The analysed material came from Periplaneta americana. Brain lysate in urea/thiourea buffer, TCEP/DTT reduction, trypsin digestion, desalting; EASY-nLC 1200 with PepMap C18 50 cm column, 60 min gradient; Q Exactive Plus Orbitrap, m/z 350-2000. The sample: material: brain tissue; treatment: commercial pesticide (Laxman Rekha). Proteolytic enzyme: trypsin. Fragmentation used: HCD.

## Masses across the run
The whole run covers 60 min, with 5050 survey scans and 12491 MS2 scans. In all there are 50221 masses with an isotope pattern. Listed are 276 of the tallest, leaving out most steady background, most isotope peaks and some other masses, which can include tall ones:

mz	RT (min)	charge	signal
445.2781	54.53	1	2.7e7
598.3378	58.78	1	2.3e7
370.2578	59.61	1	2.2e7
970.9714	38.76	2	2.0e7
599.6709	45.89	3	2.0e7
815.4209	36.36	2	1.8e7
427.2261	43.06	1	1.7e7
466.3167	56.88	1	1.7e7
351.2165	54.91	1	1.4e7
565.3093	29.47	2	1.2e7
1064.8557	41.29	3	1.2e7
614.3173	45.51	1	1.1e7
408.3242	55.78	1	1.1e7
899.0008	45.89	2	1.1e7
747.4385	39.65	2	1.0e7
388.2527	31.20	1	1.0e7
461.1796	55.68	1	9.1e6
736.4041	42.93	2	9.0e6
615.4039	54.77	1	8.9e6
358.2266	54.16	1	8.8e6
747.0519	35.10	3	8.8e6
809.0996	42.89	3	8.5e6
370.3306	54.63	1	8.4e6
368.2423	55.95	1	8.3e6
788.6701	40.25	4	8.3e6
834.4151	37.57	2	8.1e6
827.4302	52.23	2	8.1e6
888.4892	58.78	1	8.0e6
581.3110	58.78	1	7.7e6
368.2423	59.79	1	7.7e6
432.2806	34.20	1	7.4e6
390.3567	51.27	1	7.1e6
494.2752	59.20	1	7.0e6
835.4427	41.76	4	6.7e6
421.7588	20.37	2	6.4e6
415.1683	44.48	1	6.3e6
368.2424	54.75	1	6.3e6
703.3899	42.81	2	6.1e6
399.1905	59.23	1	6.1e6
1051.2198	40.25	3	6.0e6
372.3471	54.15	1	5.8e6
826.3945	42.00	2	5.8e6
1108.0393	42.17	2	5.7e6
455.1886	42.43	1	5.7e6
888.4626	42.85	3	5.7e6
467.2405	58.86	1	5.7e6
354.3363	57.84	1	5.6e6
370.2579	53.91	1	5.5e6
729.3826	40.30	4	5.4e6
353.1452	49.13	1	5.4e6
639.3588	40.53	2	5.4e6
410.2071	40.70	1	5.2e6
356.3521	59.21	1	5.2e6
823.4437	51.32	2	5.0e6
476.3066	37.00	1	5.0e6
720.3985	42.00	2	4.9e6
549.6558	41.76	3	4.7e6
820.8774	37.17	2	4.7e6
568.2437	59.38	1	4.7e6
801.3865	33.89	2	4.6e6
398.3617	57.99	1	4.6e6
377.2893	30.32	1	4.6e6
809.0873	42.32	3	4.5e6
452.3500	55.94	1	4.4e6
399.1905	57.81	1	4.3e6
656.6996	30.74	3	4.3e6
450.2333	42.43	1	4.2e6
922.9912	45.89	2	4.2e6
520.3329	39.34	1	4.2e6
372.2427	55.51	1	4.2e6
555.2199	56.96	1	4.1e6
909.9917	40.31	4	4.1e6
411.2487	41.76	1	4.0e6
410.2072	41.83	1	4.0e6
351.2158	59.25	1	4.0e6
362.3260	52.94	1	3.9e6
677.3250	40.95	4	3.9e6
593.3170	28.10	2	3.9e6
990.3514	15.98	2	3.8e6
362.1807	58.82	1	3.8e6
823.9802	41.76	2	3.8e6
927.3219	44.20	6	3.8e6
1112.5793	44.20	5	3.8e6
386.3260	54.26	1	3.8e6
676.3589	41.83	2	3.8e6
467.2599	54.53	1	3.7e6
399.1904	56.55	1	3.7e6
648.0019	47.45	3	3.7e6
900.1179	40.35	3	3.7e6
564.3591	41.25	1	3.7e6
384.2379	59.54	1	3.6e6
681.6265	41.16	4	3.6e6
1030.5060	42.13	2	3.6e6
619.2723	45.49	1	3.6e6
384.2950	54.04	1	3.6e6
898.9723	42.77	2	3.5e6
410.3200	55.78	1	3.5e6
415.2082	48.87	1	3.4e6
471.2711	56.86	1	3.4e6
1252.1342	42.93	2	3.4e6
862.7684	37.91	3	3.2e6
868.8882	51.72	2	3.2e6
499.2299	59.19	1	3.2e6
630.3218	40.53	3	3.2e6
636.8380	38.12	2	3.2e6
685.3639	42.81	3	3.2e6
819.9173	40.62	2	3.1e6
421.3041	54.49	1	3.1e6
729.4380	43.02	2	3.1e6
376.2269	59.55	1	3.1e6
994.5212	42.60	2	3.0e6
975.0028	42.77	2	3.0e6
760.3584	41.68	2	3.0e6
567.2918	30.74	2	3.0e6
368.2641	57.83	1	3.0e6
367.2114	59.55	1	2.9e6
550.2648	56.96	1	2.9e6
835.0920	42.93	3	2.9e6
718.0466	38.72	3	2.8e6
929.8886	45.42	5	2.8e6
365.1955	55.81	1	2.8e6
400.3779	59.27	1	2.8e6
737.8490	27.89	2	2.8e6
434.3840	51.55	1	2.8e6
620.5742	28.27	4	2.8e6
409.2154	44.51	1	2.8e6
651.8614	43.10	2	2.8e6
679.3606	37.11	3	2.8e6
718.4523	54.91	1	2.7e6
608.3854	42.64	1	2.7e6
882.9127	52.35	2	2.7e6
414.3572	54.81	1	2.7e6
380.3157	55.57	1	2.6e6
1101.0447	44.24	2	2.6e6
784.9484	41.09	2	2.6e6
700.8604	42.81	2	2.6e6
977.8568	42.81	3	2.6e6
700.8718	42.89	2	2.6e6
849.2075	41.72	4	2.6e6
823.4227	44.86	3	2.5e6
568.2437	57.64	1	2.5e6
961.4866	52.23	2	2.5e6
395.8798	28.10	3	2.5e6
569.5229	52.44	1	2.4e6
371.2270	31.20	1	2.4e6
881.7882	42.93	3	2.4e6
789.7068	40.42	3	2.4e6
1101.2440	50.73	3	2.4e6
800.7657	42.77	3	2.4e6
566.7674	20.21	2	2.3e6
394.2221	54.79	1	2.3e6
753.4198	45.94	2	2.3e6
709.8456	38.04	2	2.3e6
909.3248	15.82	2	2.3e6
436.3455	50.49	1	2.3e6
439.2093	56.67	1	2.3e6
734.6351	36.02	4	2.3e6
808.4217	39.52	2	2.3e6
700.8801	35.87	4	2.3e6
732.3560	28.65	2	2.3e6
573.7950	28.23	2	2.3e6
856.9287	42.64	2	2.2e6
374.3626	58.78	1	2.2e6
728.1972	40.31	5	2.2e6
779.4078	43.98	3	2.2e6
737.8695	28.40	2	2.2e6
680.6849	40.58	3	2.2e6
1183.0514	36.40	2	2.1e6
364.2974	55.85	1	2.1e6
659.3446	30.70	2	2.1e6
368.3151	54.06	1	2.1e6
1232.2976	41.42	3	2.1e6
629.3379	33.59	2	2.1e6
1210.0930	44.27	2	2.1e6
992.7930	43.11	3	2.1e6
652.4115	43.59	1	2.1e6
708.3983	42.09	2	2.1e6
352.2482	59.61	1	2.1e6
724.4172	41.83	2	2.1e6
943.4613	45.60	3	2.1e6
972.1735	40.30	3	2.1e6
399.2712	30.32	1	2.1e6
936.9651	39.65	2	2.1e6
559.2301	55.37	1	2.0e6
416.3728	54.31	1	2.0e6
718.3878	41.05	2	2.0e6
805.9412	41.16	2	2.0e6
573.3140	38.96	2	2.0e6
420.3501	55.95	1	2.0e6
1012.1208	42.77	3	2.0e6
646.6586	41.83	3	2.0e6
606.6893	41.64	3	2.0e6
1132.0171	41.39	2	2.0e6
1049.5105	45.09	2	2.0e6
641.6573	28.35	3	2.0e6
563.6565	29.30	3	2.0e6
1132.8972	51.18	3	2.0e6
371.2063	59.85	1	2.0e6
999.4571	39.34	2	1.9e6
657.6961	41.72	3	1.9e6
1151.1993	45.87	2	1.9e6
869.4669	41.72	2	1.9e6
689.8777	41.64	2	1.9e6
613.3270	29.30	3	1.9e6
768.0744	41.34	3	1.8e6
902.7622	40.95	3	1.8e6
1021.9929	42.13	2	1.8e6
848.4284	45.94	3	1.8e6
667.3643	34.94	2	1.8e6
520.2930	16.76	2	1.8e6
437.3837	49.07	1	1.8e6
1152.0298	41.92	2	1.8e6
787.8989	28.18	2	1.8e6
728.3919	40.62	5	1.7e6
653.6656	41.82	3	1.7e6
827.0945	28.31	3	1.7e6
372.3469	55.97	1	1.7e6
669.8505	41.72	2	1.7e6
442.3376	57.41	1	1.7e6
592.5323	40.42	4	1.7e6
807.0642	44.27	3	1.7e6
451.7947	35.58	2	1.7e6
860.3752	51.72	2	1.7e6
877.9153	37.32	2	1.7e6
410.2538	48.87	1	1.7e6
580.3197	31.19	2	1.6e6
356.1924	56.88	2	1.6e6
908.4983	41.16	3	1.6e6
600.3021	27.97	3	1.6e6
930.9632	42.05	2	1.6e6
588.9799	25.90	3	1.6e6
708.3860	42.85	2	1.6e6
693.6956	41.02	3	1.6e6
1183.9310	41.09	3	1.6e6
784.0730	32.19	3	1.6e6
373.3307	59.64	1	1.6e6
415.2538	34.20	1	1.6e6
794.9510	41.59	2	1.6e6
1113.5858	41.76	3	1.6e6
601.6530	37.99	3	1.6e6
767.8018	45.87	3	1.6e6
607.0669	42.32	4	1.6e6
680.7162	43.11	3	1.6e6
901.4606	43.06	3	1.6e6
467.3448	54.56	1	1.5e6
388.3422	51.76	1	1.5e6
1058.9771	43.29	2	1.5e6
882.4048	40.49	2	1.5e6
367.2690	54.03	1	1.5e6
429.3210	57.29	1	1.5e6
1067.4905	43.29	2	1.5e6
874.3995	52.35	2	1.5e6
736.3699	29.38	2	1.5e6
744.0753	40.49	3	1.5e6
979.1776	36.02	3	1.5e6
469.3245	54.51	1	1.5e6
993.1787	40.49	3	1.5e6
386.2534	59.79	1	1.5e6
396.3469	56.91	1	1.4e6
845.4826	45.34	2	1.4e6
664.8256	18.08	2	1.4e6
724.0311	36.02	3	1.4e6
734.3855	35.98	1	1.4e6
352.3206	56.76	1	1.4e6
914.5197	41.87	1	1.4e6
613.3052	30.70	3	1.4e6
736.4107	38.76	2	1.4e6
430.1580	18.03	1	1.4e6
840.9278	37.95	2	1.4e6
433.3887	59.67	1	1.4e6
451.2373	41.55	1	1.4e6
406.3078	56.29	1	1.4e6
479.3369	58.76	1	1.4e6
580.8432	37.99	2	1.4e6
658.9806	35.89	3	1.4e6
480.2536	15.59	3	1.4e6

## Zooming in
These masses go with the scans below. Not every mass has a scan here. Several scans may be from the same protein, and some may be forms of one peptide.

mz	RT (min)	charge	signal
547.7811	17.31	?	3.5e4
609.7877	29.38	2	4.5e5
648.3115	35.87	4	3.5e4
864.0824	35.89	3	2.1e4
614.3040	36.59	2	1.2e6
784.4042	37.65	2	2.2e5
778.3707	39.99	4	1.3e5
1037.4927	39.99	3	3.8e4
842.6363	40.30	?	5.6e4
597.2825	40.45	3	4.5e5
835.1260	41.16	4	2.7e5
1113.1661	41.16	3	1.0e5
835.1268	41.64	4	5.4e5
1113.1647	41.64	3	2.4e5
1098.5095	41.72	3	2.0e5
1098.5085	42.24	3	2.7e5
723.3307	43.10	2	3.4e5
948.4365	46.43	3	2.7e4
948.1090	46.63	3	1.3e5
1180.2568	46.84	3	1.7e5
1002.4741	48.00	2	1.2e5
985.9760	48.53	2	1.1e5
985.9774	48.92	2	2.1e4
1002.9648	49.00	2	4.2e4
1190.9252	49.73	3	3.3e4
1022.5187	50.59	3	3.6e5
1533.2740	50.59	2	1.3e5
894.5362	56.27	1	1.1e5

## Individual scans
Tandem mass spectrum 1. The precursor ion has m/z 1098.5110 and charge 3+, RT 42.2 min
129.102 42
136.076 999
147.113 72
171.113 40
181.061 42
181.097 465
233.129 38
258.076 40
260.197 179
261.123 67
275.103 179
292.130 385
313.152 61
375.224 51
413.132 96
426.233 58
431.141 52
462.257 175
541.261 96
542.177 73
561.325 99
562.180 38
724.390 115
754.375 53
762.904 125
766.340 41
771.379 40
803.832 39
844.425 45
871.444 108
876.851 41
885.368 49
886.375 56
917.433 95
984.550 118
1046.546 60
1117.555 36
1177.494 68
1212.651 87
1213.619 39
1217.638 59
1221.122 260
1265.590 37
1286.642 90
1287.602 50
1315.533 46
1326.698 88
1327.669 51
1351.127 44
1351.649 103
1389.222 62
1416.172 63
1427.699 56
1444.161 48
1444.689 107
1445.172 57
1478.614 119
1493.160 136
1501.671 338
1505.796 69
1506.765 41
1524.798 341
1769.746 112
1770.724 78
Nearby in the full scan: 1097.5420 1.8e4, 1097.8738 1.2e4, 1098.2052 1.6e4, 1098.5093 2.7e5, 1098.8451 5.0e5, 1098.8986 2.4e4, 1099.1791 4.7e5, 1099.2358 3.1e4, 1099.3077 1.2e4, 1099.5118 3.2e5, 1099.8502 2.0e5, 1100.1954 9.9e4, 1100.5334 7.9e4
Fragment assignments: none
Best candidate: no reliable match

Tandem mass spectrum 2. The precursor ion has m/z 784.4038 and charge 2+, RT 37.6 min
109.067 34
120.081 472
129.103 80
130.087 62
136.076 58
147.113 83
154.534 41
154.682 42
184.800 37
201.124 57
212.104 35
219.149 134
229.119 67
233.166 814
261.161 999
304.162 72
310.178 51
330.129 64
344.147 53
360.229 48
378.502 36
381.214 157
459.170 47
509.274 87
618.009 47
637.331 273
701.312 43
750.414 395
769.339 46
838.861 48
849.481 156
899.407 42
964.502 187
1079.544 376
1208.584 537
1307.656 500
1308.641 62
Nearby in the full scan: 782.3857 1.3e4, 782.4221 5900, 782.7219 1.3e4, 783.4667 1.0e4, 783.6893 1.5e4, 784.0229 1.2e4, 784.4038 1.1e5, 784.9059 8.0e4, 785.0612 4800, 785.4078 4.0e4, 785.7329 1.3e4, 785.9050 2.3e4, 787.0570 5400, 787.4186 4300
Fragment assignments:
120.081 immonium F
129.103 y1-H2O
130.087 y1-NH3
136.076 immonium Y
147.113 y1
201.124 internal VE-CO
229.119 internal VE
233.166 a2
261.161 b2
310.178 y2
330.129 internal DDV
344.147 internal VED
360.229 b3
381.214 y3
459.170 internal VEDD
509.274 y4
637.331 y5
701.312 b6-H2O
750.414 y6
849.481 y7
964.502 y8
1079.544 y9
1208.584 y10
1307.656 y11
Best candidate: LFVEDDVIQQAYK
Conf.: 99%
Could also be: -

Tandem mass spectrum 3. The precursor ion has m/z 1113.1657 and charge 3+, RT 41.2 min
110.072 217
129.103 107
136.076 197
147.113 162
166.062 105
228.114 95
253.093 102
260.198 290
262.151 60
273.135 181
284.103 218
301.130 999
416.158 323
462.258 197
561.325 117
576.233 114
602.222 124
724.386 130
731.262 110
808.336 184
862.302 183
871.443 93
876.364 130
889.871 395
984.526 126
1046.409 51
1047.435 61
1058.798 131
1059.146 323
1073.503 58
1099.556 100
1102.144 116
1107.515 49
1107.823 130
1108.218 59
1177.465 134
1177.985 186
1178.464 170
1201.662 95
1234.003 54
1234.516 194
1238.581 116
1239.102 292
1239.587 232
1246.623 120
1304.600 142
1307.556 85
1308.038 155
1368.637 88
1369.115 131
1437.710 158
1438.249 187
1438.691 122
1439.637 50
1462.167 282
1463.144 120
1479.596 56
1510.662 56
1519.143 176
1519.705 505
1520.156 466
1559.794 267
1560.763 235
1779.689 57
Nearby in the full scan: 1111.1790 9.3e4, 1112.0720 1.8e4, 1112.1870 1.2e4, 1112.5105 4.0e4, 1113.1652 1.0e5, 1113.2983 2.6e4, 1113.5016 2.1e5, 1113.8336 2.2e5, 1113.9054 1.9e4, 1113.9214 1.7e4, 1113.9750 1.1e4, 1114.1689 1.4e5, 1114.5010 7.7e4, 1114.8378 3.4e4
Fragment assignments:
110.072 immonium H
129.103 y1-H2O
136.076 immonium Y
147.113 y1
253.093 internal HN(deam)
260.198 y2
273.135 a2
301.130 b2
416.158 b3
462.258 y4
561.325 y5
576.233 internal PTN(deam)FD
602.222 b5
724.386 y6
731.262 b6
808.336 b14^2
862.302 b7
871.443 y7
889.871 b15^2
984.526 y8
1099.556 y9
1177.465 b20^2
1234.003 b21^2
1238.581 y21^2
1246.623 y10
1307.556 b22^2
1368.637 y23^2
1510.662 y26-NH3^2
Best candidate: YHN(deam)GEEMPARPSNMYPTN(deam)FDLFYVSDIK
Conf.: 95%
Could also be: -

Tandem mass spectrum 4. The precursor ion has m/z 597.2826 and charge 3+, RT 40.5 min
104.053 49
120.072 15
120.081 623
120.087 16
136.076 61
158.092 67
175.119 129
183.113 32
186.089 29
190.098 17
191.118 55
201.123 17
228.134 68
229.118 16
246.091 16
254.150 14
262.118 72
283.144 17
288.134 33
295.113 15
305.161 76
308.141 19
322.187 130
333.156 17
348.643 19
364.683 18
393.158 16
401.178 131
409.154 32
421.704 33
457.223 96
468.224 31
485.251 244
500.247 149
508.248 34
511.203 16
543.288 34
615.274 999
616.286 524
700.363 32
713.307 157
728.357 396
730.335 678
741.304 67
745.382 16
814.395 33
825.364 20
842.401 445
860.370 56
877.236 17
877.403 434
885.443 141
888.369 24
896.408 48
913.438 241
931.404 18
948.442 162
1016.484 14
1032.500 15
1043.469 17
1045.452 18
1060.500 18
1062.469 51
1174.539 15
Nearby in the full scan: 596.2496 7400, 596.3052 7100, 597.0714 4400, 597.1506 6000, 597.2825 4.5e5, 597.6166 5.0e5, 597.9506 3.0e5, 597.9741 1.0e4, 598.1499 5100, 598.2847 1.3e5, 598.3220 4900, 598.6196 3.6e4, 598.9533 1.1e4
Fragment assignments:
104.053 immonium M
120.081 immonium F
136.076 immonium Y
158.092 y1-NH3
175.119 y1
186.089 internal NA
201.123 internal DL-CO
228.134 internal LN
229.118 internal DL
246.091 internal NM
262.118 internal FN
295.113 internal MY
305.161 y2-NH3
308.141 b5^2
322.187 y2
333.156 internal NAF
364.683 b6^2
393.158 internal FNM
401.178 b3
409.154 internal NMY
421.704 b7^2
457.223 b8^2
468.224 y3-NH3
485.251 y3
500.247 b4
615.274 b5
616.286 y4
700.363 a6
713.307 y5-NH3
728.357 b6
730.335 y5
842.401 b7
860.370 y6-NH3
877.403 y6
885.443 a8
896.408 b8-NH3
913.438 b8
948.442 y7
1045.452 y8-NH3
1060.500 b9
1174.539 b10
Best candidate: REDVDLNAFNMYFR
Conf.: 99%
Could also be: -

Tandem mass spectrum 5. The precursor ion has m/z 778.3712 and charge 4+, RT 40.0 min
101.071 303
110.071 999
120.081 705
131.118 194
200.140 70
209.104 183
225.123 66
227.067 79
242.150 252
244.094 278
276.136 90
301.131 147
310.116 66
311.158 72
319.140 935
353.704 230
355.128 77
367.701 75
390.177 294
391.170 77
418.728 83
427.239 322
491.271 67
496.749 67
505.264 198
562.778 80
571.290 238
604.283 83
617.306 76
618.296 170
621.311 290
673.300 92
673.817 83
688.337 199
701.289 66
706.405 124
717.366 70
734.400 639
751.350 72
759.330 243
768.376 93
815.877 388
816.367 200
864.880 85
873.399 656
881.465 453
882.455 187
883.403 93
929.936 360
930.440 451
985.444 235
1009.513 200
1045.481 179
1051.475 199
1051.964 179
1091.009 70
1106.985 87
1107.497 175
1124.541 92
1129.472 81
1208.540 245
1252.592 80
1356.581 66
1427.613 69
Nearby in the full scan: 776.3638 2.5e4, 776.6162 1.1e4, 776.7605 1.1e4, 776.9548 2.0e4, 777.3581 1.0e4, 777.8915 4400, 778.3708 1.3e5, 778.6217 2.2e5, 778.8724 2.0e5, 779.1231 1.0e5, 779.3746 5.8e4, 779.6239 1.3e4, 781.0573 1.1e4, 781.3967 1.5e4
Fragment assignments:
101.071 immonium Q
110.071 immonium H
120.081 immonium F
209.104 internal AH
225.123 b2-NH3
242.150 b2
244.094 internal QD
276.136 internal FQ
301.131 y2-H2O
310.116 internal GDH
311.158 b5^2
319.140 y2
367.701 b6^2
390.177 y3
496.749 b8-NH3^2
505.264 b8^2
562.778 b9^2
604.283 b5-NH3
617.306 y5
618.296 b10-NH3^2
621.311 b5
673.300 y11^2
688.337 y6
717.366 b6-NH3
734.400 b6
759.330 y13^2
815.877 y14^2
864.880 y15-NH3^2
873.399 y15^2
881.465 b7
929.936 y16^2
930.440 y16^2 isotope
985.444 y17-NH3^2
1009.513 b8
1045.481 y9
1051.475 y18^2
1091.009 b18^2
1106.985 y19-NH3^2
1124.541 b9
1208.540 y10
1252.592 b10
Best candidate: LQQHNLFQDQIDIGDHYDIEANIAHY
Conf.: 99%
Could also be: -

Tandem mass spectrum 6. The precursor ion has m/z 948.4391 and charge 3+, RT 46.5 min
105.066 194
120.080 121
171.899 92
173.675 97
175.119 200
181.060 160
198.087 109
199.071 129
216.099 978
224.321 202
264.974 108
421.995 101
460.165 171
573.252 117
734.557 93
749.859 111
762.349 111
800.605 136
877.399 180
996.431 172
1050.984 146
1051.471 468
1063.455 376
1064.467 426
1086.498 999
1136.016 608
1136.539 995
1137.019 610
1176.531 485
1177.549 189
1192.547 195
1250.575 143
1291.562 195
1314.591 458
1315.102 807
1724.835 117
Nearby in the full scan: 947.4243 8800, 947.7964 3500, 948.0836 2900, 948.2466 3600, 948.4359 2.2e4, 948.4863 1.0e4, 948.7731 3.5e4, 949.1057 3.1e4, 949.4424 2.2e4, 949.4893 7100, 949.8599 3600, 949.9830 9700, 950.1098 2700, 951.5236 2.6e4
Fragment assignments:
120.080 immonium F
175.119 y1
198.087 b2-H2O
199.071 b2-NH3
216.099 b2
460.165 b4
573.252 b5
877.399 y6
1050.984 y16^2
1063.455 y8
1064.467 y8 isotope
1086.498 y17^2
1136.016 y18^2
1176.531 y9
1192.547 b10-NH3
1291.562 y10
1314.591 y21^2
1315.102 y21^2 isotope
Best candidate: SQEDLVAYFREDVDLN(deam)AFNMYFR
Conf.: 85%
Could also be: -

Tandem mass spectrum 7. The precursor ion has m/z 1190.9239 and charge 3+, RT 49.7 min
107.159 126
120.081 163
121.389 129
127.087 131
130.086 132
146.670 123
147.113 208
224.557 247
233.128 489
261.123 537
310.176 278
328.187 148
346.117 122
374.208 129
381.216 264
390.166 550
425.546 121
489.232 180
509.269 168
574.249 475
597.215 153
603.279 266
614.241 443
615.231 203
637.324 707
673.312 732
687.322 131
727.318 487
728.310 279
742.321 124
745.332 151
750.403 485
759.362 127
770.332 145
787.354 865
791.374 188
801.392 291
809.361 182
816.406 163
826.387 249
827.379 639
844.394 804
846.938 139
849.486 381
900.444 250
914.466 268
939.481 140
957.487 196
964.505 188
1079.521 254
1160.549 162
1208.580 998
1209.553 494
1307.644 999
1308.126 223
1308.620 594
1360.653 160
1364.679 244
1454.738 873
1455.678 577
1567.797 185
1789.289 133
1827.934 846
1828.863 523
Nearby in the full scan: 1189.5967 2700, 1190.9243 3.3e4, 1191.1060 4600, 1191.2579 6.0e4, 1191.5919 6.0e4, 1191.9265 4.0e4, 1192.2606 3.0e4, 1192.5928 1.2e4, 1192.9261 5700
Relative to scan 2, the neutral mass is about 2002.96 Da heavier. Recurring here: scan 2's y4, y5, y6, y7, y8, y9, y10 and y11.
Fragment assignments:
120.081 immonium F
130.086 y1-NH3
147.113 y1
233.128 internal PY-CO
261.123 internal PY
310.176 y2
328.187 internal DLV
374.208 internal PYL
381.216 y3
390.166 internal PYE
489.232 internal PYEV
509.269 y4
574.249 internal PSPYE
603.279 internal PYEVN
614.241 b5-H2O
615.231 b5-NH3
637.324 y5
727.318 b6-H2O
728.310 b6-NH3
745.332 b6
750.403 y6
816.406 a7
826.387 b7-H2O
827.379 b7-NH3
844.394 b7
849.486 y7
914.466 y15^2
939.481 b8-H2O
957.487 b8
964.505 y8
1079.521 y9
1208.580 y10
1307.644 y11
1454.738 y12
1567.797 y13
1827.934 y15
Best candidate: EDTK(carb)DLVLPSPYEVNPYLFVEDDVIQQAYK
Conf.: 90%
Could also be: -

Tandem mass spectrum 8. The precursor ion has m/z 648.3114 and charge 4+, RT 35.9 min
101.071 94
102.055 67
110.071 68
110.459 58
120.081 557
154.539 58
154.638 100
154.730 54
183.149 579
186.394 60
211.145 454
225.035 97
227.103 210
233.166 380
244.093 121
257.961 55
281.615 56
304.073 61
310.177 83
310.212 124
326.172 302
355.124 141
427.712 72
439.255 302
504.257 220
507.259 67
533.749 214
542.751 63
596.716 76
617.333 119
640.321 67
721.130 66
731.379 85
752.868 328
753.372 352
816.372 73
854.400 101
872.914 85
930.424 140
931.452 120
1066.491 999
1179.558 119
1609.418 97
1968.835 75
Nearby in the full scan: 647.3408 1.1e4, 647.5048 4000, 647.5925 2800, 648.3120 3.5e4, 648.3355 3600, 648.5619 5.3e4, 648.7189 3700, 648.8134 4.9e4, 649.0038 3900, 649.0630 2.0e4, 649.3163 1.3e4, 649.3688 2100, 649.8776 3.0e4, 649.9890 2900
Fragment assignments:
101.071 immonium Q
102.055 immonium E
110.071 immonium H
120.081 immonium F
233.166 a2
310.177 y2
504.257 y4
617.333 y5
731.379 b6
816.372 y14^2
872.914 y15^2
930.424 b16^2
931.452 y8
Best candidate: LFQDQVDIGDHYDIEANIGHYK
Conf.: 90%
Could also be: -

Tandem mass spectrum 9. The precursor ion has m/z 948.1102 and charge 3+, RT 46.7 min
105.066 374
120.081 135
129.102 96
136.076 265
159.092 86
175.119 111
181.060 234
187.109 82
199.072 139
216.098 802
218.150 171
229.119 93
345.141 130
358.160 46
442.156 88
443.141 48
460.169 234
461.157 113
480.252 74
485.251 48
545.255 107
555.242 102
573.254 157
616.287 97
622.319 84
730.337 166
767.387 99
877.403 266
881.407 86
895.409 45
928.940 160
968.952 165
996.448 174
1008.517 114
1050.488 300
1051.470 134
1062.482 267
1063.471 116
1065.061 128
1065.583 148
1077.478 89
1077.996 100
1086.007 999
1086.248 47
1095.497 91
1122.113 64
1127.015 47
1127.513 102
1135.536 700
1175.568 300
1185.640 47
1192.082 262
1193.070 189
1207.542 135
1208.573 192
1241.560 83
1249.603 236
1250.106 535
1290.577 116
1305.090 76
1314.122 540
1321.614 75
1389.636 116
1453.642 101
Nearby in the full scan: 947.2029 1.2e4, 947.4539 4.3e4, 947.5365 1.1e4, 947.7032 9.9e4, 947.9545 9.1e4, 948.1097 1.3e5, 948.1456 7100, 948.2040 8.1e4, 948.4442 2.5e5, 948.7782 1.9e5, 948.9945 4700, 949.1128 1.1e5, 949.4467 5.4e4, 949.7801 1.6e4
Compared with scan 6, the neutral mass is about 0.99 Da lighter. The peaks in common include that scan's b2, b4, b5, y1 and y6. Moved by the same mass, divided by the ion's charge: that scan's y8 to 1062.482, y9 to 1175.568, y10 to 1290.577, y16^2 to 1050.488, y17^2 to 1086.007.
Fragment assignments:
120.081 immonium F
136.076 immonium Y
175.119 y1
199.072 b2-NH3
216.098 b2
229.119 internal DL
345.141 b3
358.160 internal EDL
442.156 b4-H2O
443.141 b4-NH3
460.169 b4
485.251 y3
545.255 a5
555.242 b5-H2O
573.254 b5
616.287 y4
730.337 y5
877.403 y6
895.409 y14^2
968.952 y15^2
1050.488 y16^2
1062.482 y8
1077.478 y17-NH3^2
1086.007 y17^2
1127.015 y18-NH3^2
1127.513 y18-NH3^2 isotope
1135.536 y18^2
1175.568 y9
1192.082 y19^2
1249.603 y20^2
1250.106 y20^2 isotope
1290.577 y10
1305.090 y21-H2O^2
1314.122 y21^2
1321.614 b11-NH3
1453.642 b12
Best candidate: SQEDLVAYFREDVDLNAFNMYFR
Conf.: 99%
Could also be: -

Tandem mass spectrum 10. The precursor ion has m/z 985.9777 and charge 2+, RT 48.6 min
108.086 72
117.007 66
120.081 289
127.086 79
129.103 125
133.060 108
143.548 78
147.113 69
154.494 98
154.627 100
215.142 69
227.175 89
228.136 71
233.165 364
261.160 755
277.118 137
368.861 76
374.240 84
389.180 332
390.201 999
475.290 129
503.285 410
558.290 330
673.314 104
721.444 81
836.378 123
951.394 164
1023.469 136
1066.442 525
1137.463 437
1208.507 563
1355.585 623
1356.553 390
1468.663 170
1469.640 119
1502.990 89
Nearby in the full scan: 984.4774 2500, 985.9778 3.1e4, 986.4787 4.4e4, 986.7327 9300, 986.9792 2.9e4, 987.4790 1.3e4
Fragment assignments:
120.081 immonium F
129.103 y1-H2O
147.113 y1
227.175 internal LL
233.165 a2
261.160 b2
277.118 internal FE
374.240 internal LLF
390.201 b3
475.290 a4
503.285 b4
558.290 y4
673.314 y5
836.378 y6
951.394 y7
1066.442 y8
1137.463 y9
1208.507 y10
1355.585 y11
1468.663 y12
Best candidate: LFELLFAAN(deam)DYDTFYK
Conf.: 99%
Could also be: -

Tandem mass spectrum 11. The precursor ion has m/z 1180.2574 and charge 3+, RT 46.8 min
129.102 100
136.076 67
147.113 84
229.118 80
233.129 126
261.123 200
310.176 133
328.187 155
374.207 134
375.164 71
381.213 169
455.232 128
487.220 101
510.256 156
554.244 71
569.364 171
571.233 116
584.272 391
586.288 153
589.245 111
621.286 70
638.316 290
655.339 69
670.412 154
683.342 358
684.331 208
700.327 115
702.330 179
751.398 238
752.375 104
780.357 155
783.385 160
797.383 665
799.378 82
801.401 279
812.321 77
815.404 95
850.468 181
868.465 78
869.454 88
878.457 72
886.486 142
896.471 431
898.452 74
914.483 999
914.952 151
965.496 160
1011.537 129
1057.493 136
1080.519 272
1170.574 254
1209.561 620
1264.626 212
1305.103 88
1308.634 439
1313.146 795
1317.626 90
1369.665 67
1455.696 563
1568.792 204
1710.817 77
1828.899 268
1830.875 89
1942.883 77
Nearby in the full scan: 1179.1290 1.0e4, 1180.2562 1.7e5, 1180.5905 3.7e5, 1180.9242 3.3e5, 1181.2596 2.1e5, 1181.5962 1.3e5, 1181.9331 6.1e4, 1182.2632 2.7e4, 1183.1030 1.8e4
Against scan 2, this peptide measures about 1970.96 Da heavier. Recurring here: scan 2's y1, y2 and y3.
Fragment assignments:
129.102 y1-H2O
136.076 immonium Y
147.113 y1
229.118 internal DL
233.129 internal PY-CO
261.123 internal PY
310.176 y2
328.187 internal DLV
374.207 internal PYL
375.164 internal NPY
381.213 y3
455.232 internal PPPY
487.220 internal PPYE
510.256 y4
571.233 b5-H2O
584.272 internal PPPYE
586.288 internal PPYEV
589.245 b5
621.286 y5-NH3
638.316 y5
683.342 internal PPPYEV
700.327 internal PPYEVN
702.330 b6
751.398 y6
783.385 b7-H2O
801.401 b7
850.468 y7
886.486 a8
896.471 b8-H2O
914.483 b8
914.952 y15^2
965.496 y8
1011.537 b9
1080.519 y9
1209.561 y10
1264.626 y21^2
1308.634 y11
1313.146 y22^2
1455.696 y12
1568.792 y13
1828.899 y15
Best candidate: EDTKDLVLPPPYEVNPYLFVEDDVIQQ(deam)AYK
Conf.: 98%
Could also be: -

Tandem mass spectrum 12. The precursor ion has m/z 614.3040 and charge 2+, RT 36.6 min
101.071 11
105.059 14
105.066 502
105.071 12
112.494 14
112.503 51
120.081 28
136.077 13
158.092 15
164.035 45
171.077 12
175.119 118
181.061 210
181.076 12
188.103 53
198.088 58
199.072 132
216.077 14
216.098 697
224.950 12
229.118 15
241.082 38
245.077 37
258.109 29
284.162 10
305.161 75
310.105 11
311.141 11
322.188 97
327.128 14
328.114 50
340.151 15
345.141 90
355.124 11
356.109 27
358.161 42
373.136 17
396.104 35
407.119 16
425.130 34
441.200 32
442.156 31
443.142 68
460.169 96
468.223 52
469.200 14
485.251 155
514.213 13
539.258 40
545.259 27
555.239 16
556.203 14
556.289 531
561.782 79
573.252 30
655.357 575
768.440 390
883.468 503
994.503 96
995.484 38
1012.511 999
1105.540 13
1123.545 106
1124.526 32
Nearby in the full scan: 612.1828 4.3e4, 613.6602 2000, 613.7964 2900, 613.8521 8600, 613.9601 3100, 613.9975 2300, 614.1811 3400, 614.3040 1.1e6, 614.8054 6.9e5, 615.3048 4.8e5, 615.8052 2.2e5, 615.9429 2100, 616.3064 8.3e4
Compared with scan 9, the neutral mass is about 1614.72 Da lighter. Shared peaks include that scan's b2, b3, b4, b5, y1 and y3.
Fragment assignments:
101.071 immonium Q
120.081 immonium F
136.077 immonium Y
158.092 y1-NH3
175.119 y1
188.103 a2
198.088 b2-H2O
199.072 b2-NH3
216.098 b2
229.118 internal DL
245.077 internal ED
258.109 internal QE
305.161 y2-NH3
311.141 internal YF
322.188 y2
327.128 b3-H2O
328.114 b3-NH3
340.151 internal EDL-H2O
345.141 b3
355.124 internal QED-H2O
358.161 internal EDL
373.136 internal QED
442.156 b4-H2O
443.142 b4-NH3
460.169 b4
468.223 y3-NH3
485.251 y3
539.258 y4-NH3
545.259 a5
555.239 b5-H2O
556.289 y4
561.782 y9-H2O^2
573.252 b5
655.357 y5
768.440 y6
883.468 y7
994.503 y8-H2O
995.484 y8-NH3
1012.511 y8
1123.545 y9-NH3
Best candidate: SQEDLVAYFR
Conf.: 99%
Could also be: -

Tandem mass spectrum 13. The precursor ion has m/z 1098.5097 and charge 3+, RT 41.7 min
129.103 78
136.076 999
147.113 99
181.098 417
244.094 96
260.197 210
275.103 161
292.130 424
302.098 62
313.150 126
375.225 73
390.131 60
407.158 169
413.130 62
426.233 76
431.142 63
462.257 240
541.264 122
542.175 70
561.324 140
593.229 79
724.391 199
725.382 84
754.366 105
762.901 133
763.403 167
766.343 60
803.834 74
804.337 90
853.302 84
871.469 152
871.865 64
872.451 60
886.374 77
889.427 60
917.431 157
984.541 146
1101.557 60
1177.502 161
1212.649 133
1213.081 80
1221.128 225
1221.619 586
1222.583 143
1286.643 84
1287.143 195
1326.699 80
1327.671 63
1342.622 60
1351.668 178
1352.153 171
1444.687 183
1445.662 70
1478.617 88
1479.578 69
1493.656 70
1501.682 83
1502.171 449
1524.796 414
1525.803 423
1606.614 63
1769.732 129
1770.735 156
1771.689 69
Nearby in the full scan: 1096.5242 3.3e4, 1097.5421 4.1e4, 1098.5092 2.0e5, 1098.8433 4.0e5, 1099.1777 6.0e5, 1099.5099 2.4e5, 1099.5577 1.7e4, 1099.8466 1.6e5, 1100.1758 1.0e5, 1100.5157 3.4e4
Fragment assignments:
129.103 y1-H2O
136.076 immonium Y
147.113 y1
244.094 internal QN(deam)
260.197 y2
275.103 b2-NH3
292.130 b2
302.098 internal N(deam)GE
313.150 internal PTN
375.225 y3
390.131 b3-NH3
407.158 b3
426.233 internal PTNI
431.142 internal N(deam)GEE
462.257 y4
541.264 internal PTNID
561.324 y5
593.229 b5
724.391 y6
762.901 y13^2
763.403 y13^2 isotope
803.834 b14^2
804.337 b14^2 isotope
853.302 b7
871.469 y7
984.541 y8
1177.502 b10
1212.649 y10
1221.128 y21^2
1286.643 y22^2
1287.143 y22^2 isotope
1326.699 y11
1501.682 y26^2
1524.796 y13
1525.803 y13 isotope
1769.732 b15
1770.735 b15 isotope
Best candidate: YQN(deam)GEEMPARPSNMYPTNIDLFYVSDIK
Conf.: 98%
Could also be: -

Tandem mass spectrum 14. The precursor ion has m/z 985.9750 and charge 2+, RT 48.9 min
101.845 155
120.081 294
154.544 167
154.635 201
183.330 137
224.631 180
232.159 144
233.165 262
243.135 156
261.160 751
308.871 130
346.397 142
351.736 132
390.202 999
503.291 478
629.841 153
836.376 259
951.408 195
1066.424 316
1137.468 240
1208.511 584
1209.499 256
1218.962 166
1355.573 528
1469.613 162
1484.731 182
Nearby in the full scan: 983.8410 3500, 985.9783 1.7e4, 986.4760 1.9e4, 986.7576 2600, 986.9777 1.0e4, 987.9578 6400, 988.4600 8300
The same precursor as scan 10 and at about the same time. Recurring here: scan 10's b3, b4, y6, y7, y8, y9, y10 and y11.
Fragment assignments:
120.081 immonium F
233.165 a2
243.135 internal EL
261.160 b2
390.202 b3
503.291 b4
836.376 y6
951.408 y7
1066.424 y8
1137.468 y9
1208.511 y10
1355.573 y11
Best candidate: LFELLFAAN(deam)DYDTFYK
Conf.: 99%
Could also be: -

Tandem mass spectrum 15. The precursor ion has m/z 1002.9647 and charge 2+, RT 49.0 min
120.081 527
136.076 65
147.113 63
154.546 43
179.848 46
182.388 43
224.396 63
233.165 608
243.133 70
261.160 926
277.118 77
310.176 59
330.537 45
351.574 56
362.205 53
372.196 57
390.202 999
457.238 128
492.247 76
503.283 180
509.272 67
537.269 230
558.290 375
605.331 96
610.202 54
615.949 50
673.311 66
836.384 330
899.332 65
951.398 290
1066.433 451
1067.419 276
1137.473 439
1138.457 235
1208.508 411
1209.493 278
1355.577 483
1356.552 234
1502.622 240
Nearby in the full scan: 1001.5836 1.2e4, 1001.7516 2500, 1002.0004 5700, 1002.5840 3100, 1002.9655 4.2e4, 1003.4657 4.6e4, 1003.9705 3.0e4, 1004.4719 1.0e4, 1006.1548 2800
Fragment assignments:
120.081 immonium F
136.076 immonium Y
147.113 y1
233.165 a2
243.133 internal EL
261.160 b2
277.118 internal FE
310.176 y2
362.205 a3
372.196 b3-H2O
390.202 b3
457.238 y3
503.283 b4
537.269 internal FELF
558.290 y4
673.311 y5
836.384 y6
951.398 y7
1066.433 y8
1137.473 y9
1208.508 y10
1355.577 y11
1502.622 y12
Best candidate: LFELFFAAN(deam)DYDTFYK
Conf.: 99%
Could also be: -

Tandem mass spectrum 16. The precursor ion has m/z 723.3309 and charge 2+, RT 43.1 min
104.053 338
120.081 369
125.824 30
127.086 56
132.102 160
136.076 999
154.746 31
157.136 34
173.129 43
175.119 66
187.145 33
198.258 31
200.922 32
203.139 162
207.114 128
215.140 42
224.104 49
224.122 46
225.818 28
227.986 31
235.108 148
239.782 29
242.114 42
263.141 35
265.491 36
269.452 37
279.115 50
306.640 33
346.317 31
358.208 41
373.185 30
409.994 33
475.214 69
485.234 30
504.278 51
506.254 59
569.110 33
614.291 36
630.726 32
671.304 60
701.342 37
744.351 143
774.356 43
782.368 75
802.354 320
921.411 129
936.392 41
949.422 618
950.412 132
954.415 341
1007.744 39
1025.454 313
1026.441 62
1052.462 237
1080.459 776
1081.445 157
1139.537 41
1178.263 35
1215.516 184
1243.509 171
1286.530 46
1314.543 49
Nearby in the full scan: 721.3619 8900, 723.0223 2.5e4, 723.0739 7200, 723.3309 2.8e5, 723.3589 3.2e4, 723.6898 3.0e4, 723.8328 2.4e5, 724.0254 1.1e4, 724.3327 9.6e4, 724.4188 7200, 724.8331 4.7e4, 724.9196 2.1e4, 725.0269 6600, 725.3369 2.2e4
Fragment assignments:
104.053 immonium M
120.081 immonium F
132.102 y1
136.076 immonium Y
203.139 y2
207.114 internal YA-CO
235.108 internal YA
279.115 internal MF
475.214 b8^2
614.291 b5
671.304 b6
774.356 a7
802.354 b7
949.422 b8
1052.462 a9
1080.459 b9
Best candidate: DRVNEGMFMYAL
Conf.: 99%
Could also be: -

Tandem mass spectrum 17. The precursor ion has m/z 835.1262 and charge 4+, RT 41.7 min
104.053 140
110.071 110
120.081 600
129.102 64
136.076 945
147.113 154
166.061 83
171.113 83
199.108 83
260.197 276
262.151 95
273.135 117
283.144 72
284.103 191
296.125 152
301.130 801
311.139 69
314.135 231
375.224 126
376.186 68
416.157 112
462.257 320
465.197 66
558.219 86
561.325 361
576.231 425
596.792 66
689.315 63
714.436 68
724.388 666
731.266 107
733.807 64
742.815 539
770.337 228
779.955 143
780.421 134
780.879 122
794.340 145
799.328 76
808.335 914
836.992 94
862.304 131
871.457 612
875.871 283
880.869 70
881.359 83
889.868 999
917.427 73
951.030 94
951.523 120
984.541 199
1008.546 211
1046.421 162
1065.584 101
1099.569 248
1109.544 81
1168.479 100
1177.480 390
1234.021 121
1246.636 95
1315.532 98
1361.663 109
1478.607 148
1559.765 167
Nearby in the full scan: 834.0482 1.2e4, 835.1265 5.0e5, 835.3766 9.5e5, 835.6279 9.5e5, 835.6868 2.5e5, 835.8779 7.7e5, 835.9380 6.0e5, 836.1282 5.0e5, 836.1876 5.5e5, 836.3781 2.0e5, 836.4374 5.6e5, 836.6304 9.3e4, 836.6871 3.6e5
Same neutral mass as scan 3, in a different charge state and at about the same time. The peaks in common include scan 3's y2, y4, y5, y6, y7, y8, y9 and y10.
Fragment assignments:
104.053 immonium M
110.071 immonium H
120.081 immonium F
129.102 y1-H2O
136.076 immonium Y
147.113 y1
171.113 internal PT-CO
199.108 internal PT
260.197 y2
273.135 a2
283.144 internal FY-CO
296.125 internal PTN(deam)-H2O
301.130 b2
311.139 internal FY
314.135 internal PTN(deam)
375.224 y3
376.186 internal FDL
416.157 b3
462.257 y4
465.197 internal YVSD
561.325 y5
576.231 internal PTN(deam)FD
689.315 internal PTN(deam)FDL
724.388 y6
731.266 b6
733.807 b13-H2O^2
742.815 b13^2
799.328 b14-H2O^2
808.335 b14^2
862.304 b7
871.457 y7
880.869 b15-H2O^2
881.359 b15-NH3^2
889.868 b15^2
984.541 y8
1099.569 y9
1168.479 b10-H2O
1177.480 b20^2
1234.021 b21^2
1246.636 y10
1361.663 y11
1559.765 y13
Best candidate: YHN(deam)GEEMPARPSNMYPTN(deam)FDLFYVSDIK
Conf.: 98%
Could also be: -

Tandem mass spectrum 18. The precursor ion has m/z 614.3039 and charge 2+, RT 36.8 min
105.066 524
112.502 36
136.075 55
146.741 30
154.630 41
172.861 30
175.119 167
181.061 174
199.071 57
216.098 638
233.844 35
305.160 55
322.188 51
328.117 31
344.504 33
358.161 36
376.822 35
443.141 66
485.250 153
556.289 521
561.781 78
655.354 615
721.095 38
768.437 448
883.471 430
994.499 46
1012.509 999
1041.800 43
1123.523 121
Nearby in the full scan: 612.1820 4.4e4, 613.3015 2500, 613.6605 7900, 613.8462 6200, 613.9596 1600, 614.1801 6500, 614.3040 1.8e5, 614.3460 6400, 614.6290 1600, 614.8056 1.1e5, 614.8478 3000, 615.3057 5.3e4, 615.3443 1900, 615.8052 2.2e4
Same precursor as scan 12 and at about the same time. The peaks in common include that scan's y1, y2, y3, y4, y5, y6, y7 and y8.
Fragment assignments:
136.075 immonium Y
175.119 y1
199.071 b2-NH3
216.098 b2
305.160 y2-NH3
322.188 y2
328.117 b3-NH3
358.161 internal EDL
443.141 b4-NH3
485.250 y3
556.289 y4
561.781 y9-H2O^2
655.354 y5
768.437 y6
883.471 y7
994.499 y8-H2O
1012.509 y8
Best candidate: SQEDLVAYFR
Conf.: 99%
Could also be: -

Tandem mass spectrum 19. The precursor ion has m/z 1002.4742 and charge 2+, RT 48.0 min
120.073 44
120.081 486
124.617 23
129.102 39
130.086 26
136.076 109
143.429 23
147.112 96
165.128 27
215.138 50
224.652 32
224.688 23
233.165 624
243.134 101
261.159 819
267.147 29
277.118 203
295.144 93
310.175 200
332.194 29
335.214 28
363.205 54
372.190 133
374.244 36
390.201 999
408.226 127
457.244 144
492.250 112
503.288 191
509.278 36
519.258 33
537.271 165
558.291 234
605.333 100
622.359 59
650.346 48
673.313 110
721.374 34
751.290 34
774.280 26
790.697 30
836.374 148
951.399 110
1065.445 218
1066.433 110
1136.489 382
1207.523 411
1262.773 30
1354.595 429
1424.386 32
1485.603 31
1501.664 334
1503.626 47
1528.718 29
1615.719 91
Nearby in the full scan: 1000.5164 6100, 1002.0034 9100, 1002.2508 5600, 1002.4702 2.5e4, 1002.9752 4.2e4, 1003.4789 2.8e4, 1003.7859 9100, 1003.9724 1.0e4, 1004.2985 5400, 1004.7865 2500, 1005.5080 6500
Relative to scan 15, the neutral mass is about 0.98 Da lighter. Shared peaks include scan 15's b4, y1, y2, y3, y4, y5, y6 and y7. Shifted by that mass: that scan's y8 to 1065.445, y9 to 1136.489, y10 to 1207.523, y11 to 1354.595, y12 to 1501.664.
Fragment assignments:
120.081 immonium F
129.102 y1-H2O
130.086 y1-NH3
136.076 immonium Y
147.112 y1
215.138 internal EL-CO
233.165 a2
243.134 internal EL
261.159 b2
267.147 internal FF-CO
277.118 internal FE
295.144 internal FF
310.175 y2
372.190 b3-H2O
390.201 b3
408.226 internal LFF
457.244 y3
503.288 b4
537.271 internal FELF
558.291 y4
622.359 a5
650.346 b5
673.313 y5
836.374 y6
951.399 y7
1065.445 y8
1136.489 y9
1207.523 y10
1354.595 y11
1501.664 y12
Best candidate: LFELFFAANDYDTFYK
Conf.: 99%
Could also be: -

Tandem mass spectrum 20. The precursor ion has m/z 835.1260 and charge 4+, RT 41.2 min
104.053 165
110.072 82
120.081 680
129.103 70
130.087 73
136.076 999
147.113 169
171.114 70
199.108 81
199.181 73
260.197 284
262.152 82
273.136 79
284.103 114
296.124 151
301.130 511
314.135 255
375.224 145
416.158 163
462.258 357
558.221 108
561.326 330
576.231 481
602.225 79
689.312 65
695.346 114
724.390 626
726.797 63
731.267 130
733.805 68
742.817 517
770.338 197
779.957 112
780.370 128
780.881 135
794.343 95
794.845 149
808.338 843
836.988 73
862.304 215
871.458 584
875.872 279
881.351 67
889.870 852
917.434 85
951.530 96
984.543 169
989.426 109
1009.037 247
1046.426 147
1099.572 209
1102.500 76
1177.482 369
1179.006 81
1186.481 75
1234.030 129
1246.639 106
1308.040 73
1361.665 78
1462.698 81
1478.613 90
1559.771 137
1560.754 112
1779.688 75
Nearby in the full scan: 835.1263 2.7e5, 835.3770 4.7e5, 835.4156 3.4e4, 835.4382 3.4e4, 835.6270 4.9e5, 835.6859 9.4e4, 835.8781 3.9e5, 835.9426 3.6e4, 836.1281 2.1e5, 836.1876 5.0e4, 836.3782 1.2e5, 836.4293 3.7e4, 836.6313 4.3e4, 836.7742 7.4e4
The same neutral mass as scan 3, in a different charge state and at about the same time. Recurring here: scan 3's y2, y4, y5, y6, y7, y8, y9 and y10.
Fragment assignments:
104.053 immonium M
110.072 immonium H
120.081 immonium F
129.103 y1-H2O
130.087 y1-NH3
136.076 immonium Y
147.113 y1
171.114 internal PT-CO
199.108 internal PT
260.197 y2
273.136 a2
296.124 internal PTN(deam)-H2O
301.130 b2
314.135 internal PTN(deam)
375.224 y3
416.158 b3
462.258 y4
561.326 y5
576.231 internal PTN(deam)FD
602.225 b5
689.312 internal PTN(deam)FDL
724.390 y6
731.267 b6
733.805 b13-H2O^2
742.817 b13^2
808.338 b14^2
862.304 b7
871.458 y7
881.351 b15-NH3^2
889.870 b15^2
984.543 y8
1046.426 b18^2
1099.572 y9
1177.482 b20^2
1234.030 b21^2
1246.639 y10
1361.665 y11
1559.771 y13
Best candidate: YHN(deam)GEEMPARPSNMYPTN(deam)FDLFYVSDIK
Conf.: 99%
Could also be: -

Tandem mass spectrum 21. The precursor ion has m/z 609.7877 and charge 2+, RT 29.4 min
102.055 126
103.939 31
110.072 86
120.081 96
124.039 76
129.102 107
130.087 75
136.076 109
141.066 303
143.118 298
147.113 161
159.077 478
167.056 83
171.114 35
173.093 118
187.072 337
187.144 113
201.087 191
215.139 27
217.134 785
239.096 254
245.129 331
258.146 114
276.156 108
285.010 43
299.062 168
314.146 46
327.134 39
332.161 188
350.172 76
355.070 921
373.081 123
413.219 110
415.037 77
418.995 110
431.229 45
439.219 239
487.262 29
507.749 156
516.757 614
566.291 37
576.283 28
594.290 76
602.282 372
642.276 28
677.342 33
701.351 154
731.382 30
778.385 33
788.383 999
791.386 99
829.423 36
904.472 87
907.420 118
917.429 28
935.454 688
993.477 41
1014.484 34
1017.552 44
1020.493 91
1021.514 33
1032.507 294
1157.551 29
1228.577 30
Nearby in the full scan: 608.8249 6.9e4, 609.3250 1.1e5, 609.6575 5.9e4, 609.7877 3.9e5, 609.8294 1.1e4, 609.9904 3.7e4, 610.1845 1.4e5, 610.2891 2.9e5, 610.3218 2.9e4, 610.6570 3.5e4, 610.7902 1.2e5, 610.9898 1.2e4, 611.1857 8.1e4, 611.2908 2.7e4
Fragment assignments:
102.055 immonium E
120.081 immonium F
129.102 y1-H2O
130.087 y1-NH3
136.076 immonium Y
147.113 y1
159.077 a2
187.072 b2
217.134 internal PF-CO
245.129 internal PF
258.146 y2-H2O
276.156 y2
327.134 internal YY
332.161 internal PFS
350.172 internal SVY
431.229 internal PFSV
439.219 y3
507.749 y8-H2O^2
516.757 y8^2
594.290 internal PFSVY
602.282 y4
701.351 y5
788.383 y6
935.454 y7
1032.507 y8
Best candidate: GEPFSVYYEK
Conf.: 99%
Could also be: -

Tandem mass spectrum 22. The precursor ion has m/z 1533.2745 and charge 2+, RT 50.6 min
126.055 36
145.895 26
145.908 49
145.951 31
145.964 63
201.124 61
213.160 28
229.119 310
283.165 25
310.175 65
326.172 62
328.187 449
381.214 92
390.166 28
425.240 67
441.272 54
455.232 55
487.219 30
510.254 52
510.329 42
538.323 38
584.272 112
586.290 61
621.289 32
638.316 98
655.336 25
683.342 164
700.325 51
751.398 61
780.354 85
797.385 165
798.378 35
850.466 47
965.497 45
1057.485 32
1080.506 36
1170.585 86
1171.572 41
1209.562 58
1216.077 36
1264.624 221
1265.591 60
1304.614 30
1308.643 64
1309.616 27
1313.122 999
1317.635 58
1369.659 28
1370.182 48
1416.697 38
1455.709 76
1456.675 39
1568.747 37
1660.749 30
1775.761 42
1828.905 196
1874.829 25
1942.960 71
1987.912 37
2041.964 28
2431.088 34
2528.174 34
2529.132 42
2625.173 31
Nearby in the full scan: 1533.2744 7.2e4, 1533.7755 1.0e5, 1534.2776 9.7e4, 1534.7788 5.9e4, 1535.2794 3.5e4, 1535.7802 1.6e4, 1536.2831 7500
Relative to scan 11, the neutral mass is about 473.22 Da lighter. Recurring here: that scan's y8, y9, y10, y11, y12, y15, y21^2 and y22^2. Shifted by that mass: scan 11's b6 to 229.119 (b2 here), b7 to 328.187 (b3 here), b8 to 441.272 (b4 here), b9 to 538.323 (b5 here).
Fragment assignments:
201.124 a2
213.160 internal LV
229.119 b2
310.175 y2
328.187 b3
381.214 y3
390.166 internal PYE
441.272 b4
455.232 internal PPPY
487.219 internal PPYE
510.254 y4
510.329 a5
538.323 b5
584.272 internal PPPYE
586.290 internal PPYEV
621.289 y5-NH3
638.316 y5
683.342 internal PPPYEV
751.398 y6
850.466 y7
965.497 y8
1080.506 y9
1209.562 y10
1216.077 y20^2
1264.624 y21^2
1304.614 y22-NH3^2
1308.643 y11
1313.122 y22^2
1369.659 y23^2
1455.709 y12
1828.905 y15
1942.960 y16
Best candidate: DLVLPPPYEVNPYLFVEDDVIQQ(deam)AYK
Conf.: 98%
Could also be: -

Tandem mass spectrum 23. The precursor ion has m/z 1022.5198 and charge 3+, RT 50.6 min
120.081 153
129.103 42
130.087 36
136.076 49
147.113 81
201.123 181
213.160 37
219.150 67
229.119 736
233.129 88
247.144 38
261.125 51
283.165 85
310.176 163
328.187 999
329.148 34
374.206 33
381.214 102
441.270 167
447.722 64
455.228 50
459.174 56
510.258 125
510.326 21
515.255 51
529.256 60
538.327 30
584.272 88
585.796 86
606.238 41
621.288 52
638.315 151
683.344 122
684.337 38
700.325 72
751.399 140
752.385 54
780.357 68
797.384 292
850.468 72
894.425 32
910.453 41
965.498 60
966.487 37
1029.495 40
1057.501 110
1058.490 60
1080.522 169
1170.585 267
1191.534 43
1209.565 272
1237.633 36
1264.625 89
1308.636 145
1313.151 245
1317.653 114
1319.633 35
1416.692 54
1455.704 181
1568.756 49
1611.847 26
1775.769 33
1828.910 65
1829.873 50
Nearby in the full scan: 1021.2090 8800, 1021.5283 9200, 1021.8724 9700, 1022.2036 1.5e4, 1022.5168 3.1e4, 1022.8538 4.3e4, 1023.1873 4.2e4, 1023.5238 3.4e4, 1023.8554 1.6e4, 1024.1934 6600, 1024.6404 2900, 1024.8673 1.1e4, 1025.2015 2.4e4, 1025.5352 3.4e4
Same neutral mass as scan 22, at another charge and at about the same time. Recurring here: scan 22's y8, y9, y10, y11, y12, y15, y21^2 and y22^2.
Fragment assignments:
120.081 immonium F
129.103 y1-H2O
130.087 y1-NH3
136.076 immonium Y
147.113 y1
201.123 a2
213.160 internal LV
219.150 internal FV-CO
229.119 b2
233.129 internal PY-CO
247.144 internal FV
261.125 internal PY
310.176 y2
328.187 b3
329.148 internal QQ(deam)A
374.206 internal PYL
381.214 y3
441.270 b4
455.228 internal PPPY
459.174 internal VEDD
510.258 y4
510.326 a5
538.327 b5
584.272 internal PPPYE
621.288 y5-NH3
638.315 y5
683.344 internal PPPYEV
751.399 y6
850.468 y7
965.498 y8
1080.522 y9
1209.565 y10
1264.625 y21^2
1308.636 y11
1313.151 y22^2
1455.704 y12
1828.910 y15
Best candidate: DLVLPPPYEVNPYLFVEDDVIQQ(deam)AYK
Conf.: 98%
Could also be: -

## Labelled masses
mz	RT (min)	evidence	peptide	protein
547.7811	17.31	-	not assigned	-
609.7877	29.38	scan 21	GEPFSVYYEK	Uncharacterized protein (A0ABQ8SW38)
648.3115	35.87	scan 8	LFQDQVDIGDHYDIEANIGHYK	Uncharacterized protein (A0ABQ8SW38)
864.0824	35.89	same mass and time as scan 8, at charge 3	LFQDQVDIGDHYDIEANIGHYK	Uncharacterized protein (A0ABQ8SW38)
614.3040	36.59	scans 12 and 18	SQEDLVAYFR	Uncharacterized protein (A0ABQ8SW38)
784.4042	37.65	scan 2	LFVEDDVIQQAYK	Uncharacterized protein (A0ABQ8SW38)
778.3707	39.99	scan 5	LQQHNLFQDQIDIGDHYDIEANIAHY	a variant or close relative of Uncharacterized protein (A0ABQ8SW38)
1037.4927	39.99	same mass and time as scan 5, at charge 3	LQQHNLFQDQIDIGDHYDIEANIAHY	a variant or close relative of Uncharacterized protein (A0ABQ8SW38)
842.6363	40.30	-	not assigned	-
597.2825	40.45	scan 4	REDVDLNAFNMYFR	Uncharacterized protein (A0ABQ8SW38)
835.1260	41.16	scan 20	YHN(deam)GEEMPARPSNMYPTN(deam)FDLFYVSDIK	a variant or close relative of Uncharacterized protein (A0ABQ8SW38)
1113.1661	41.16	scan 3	YHN(deam)GEEMPARPSNMYPTN(deam)FDLFYVSDIK	a variant or close relative of Uncharacterized protein (A0ABQ8SW38)
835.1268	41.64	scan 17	YHN(deam)GEEMPARPSNMYPTN(deam)FDLFYVSDIK	a variant or close relative of Uncharacterized protein (A0ABQ8SW38)
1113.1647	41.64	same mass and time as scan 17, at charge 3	YHN(deam)GEEMPARPSNMYPTN(deam)FDLFYVSDIK	a variant or close relative of Uncharacterized protein (A0ABQ8SW38)
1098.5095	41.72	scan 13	YQN(deam)GEEMPARPSNMYPTNIDLFYVSDIK	a variant or close relative of Uncharacterized protein (A0ABQ8SW38)
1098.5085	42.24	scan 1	not assigned	-
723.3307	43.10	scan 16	DRVNEGMFMYAL	Uncharacterized protein (A0ABQ8SW38)
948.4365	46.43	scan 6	SQEDLVAYFREDVDLN(deam)AFNMYFR	Uncharacterized protein (A0ABQ8SW38)
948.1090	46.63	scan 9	SQEDLVAYFREDVDLNAFNMYFR	Uncharacterized protein (A0ABQ8SW38)
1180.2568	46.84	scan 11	EDTKDLVLPPPYEVNPYLFVEDDVIQQ(deam)AYK	Uncharacterized protein (A0ABQ8SW38)
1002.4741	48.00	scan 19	LFELFFAANDYDTFYK	Uncharacterized protein (A0ABQ8SW38)
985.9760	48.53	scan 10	LFELLFAAN(deam)DYDTFYK	a variant or close relative of Uncharacterized protein (A0ABQ8SW38)
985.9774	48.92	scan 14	LFELLFAAN(deam)DYDTFYK	a variant or close relative of Uncharacterized protein (A0ABQ8SW38)
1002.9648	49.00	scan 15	LFELFFAAN(deam)DYDTFYK	Uncharacterized protein (A0ABQ8SW38)
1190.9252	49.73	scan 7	EDTK(carb)DLVLPSPYEVNPYLFVEDDVIQQAYK	a variant or close relative of Uncharacterized protein (A0ABQ8SW38)
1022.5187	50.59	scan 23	DLVLPPPYEVNPYLFVEDDVIQQ(deam)AYK	Uncharacterized protein (A0ABQ8SW38)
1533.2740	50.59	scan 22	DLVLPPPYEVNPYLFVEDDVIQQ(deam)AYK	Uncharacterized protein (A0ABQ8SW38)
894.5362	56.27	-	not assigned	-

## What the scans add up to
- Scans 2, 3, 4, 5, 6, 7, 8, 9, 10, 11, 12, 13, 14, 15, 16, 17, 18, 19, 20, 21, 22 and 23: 15 peptides of Uncharacterized protein (ANN_14359, A0ABQ8SW38) or of its close relatives.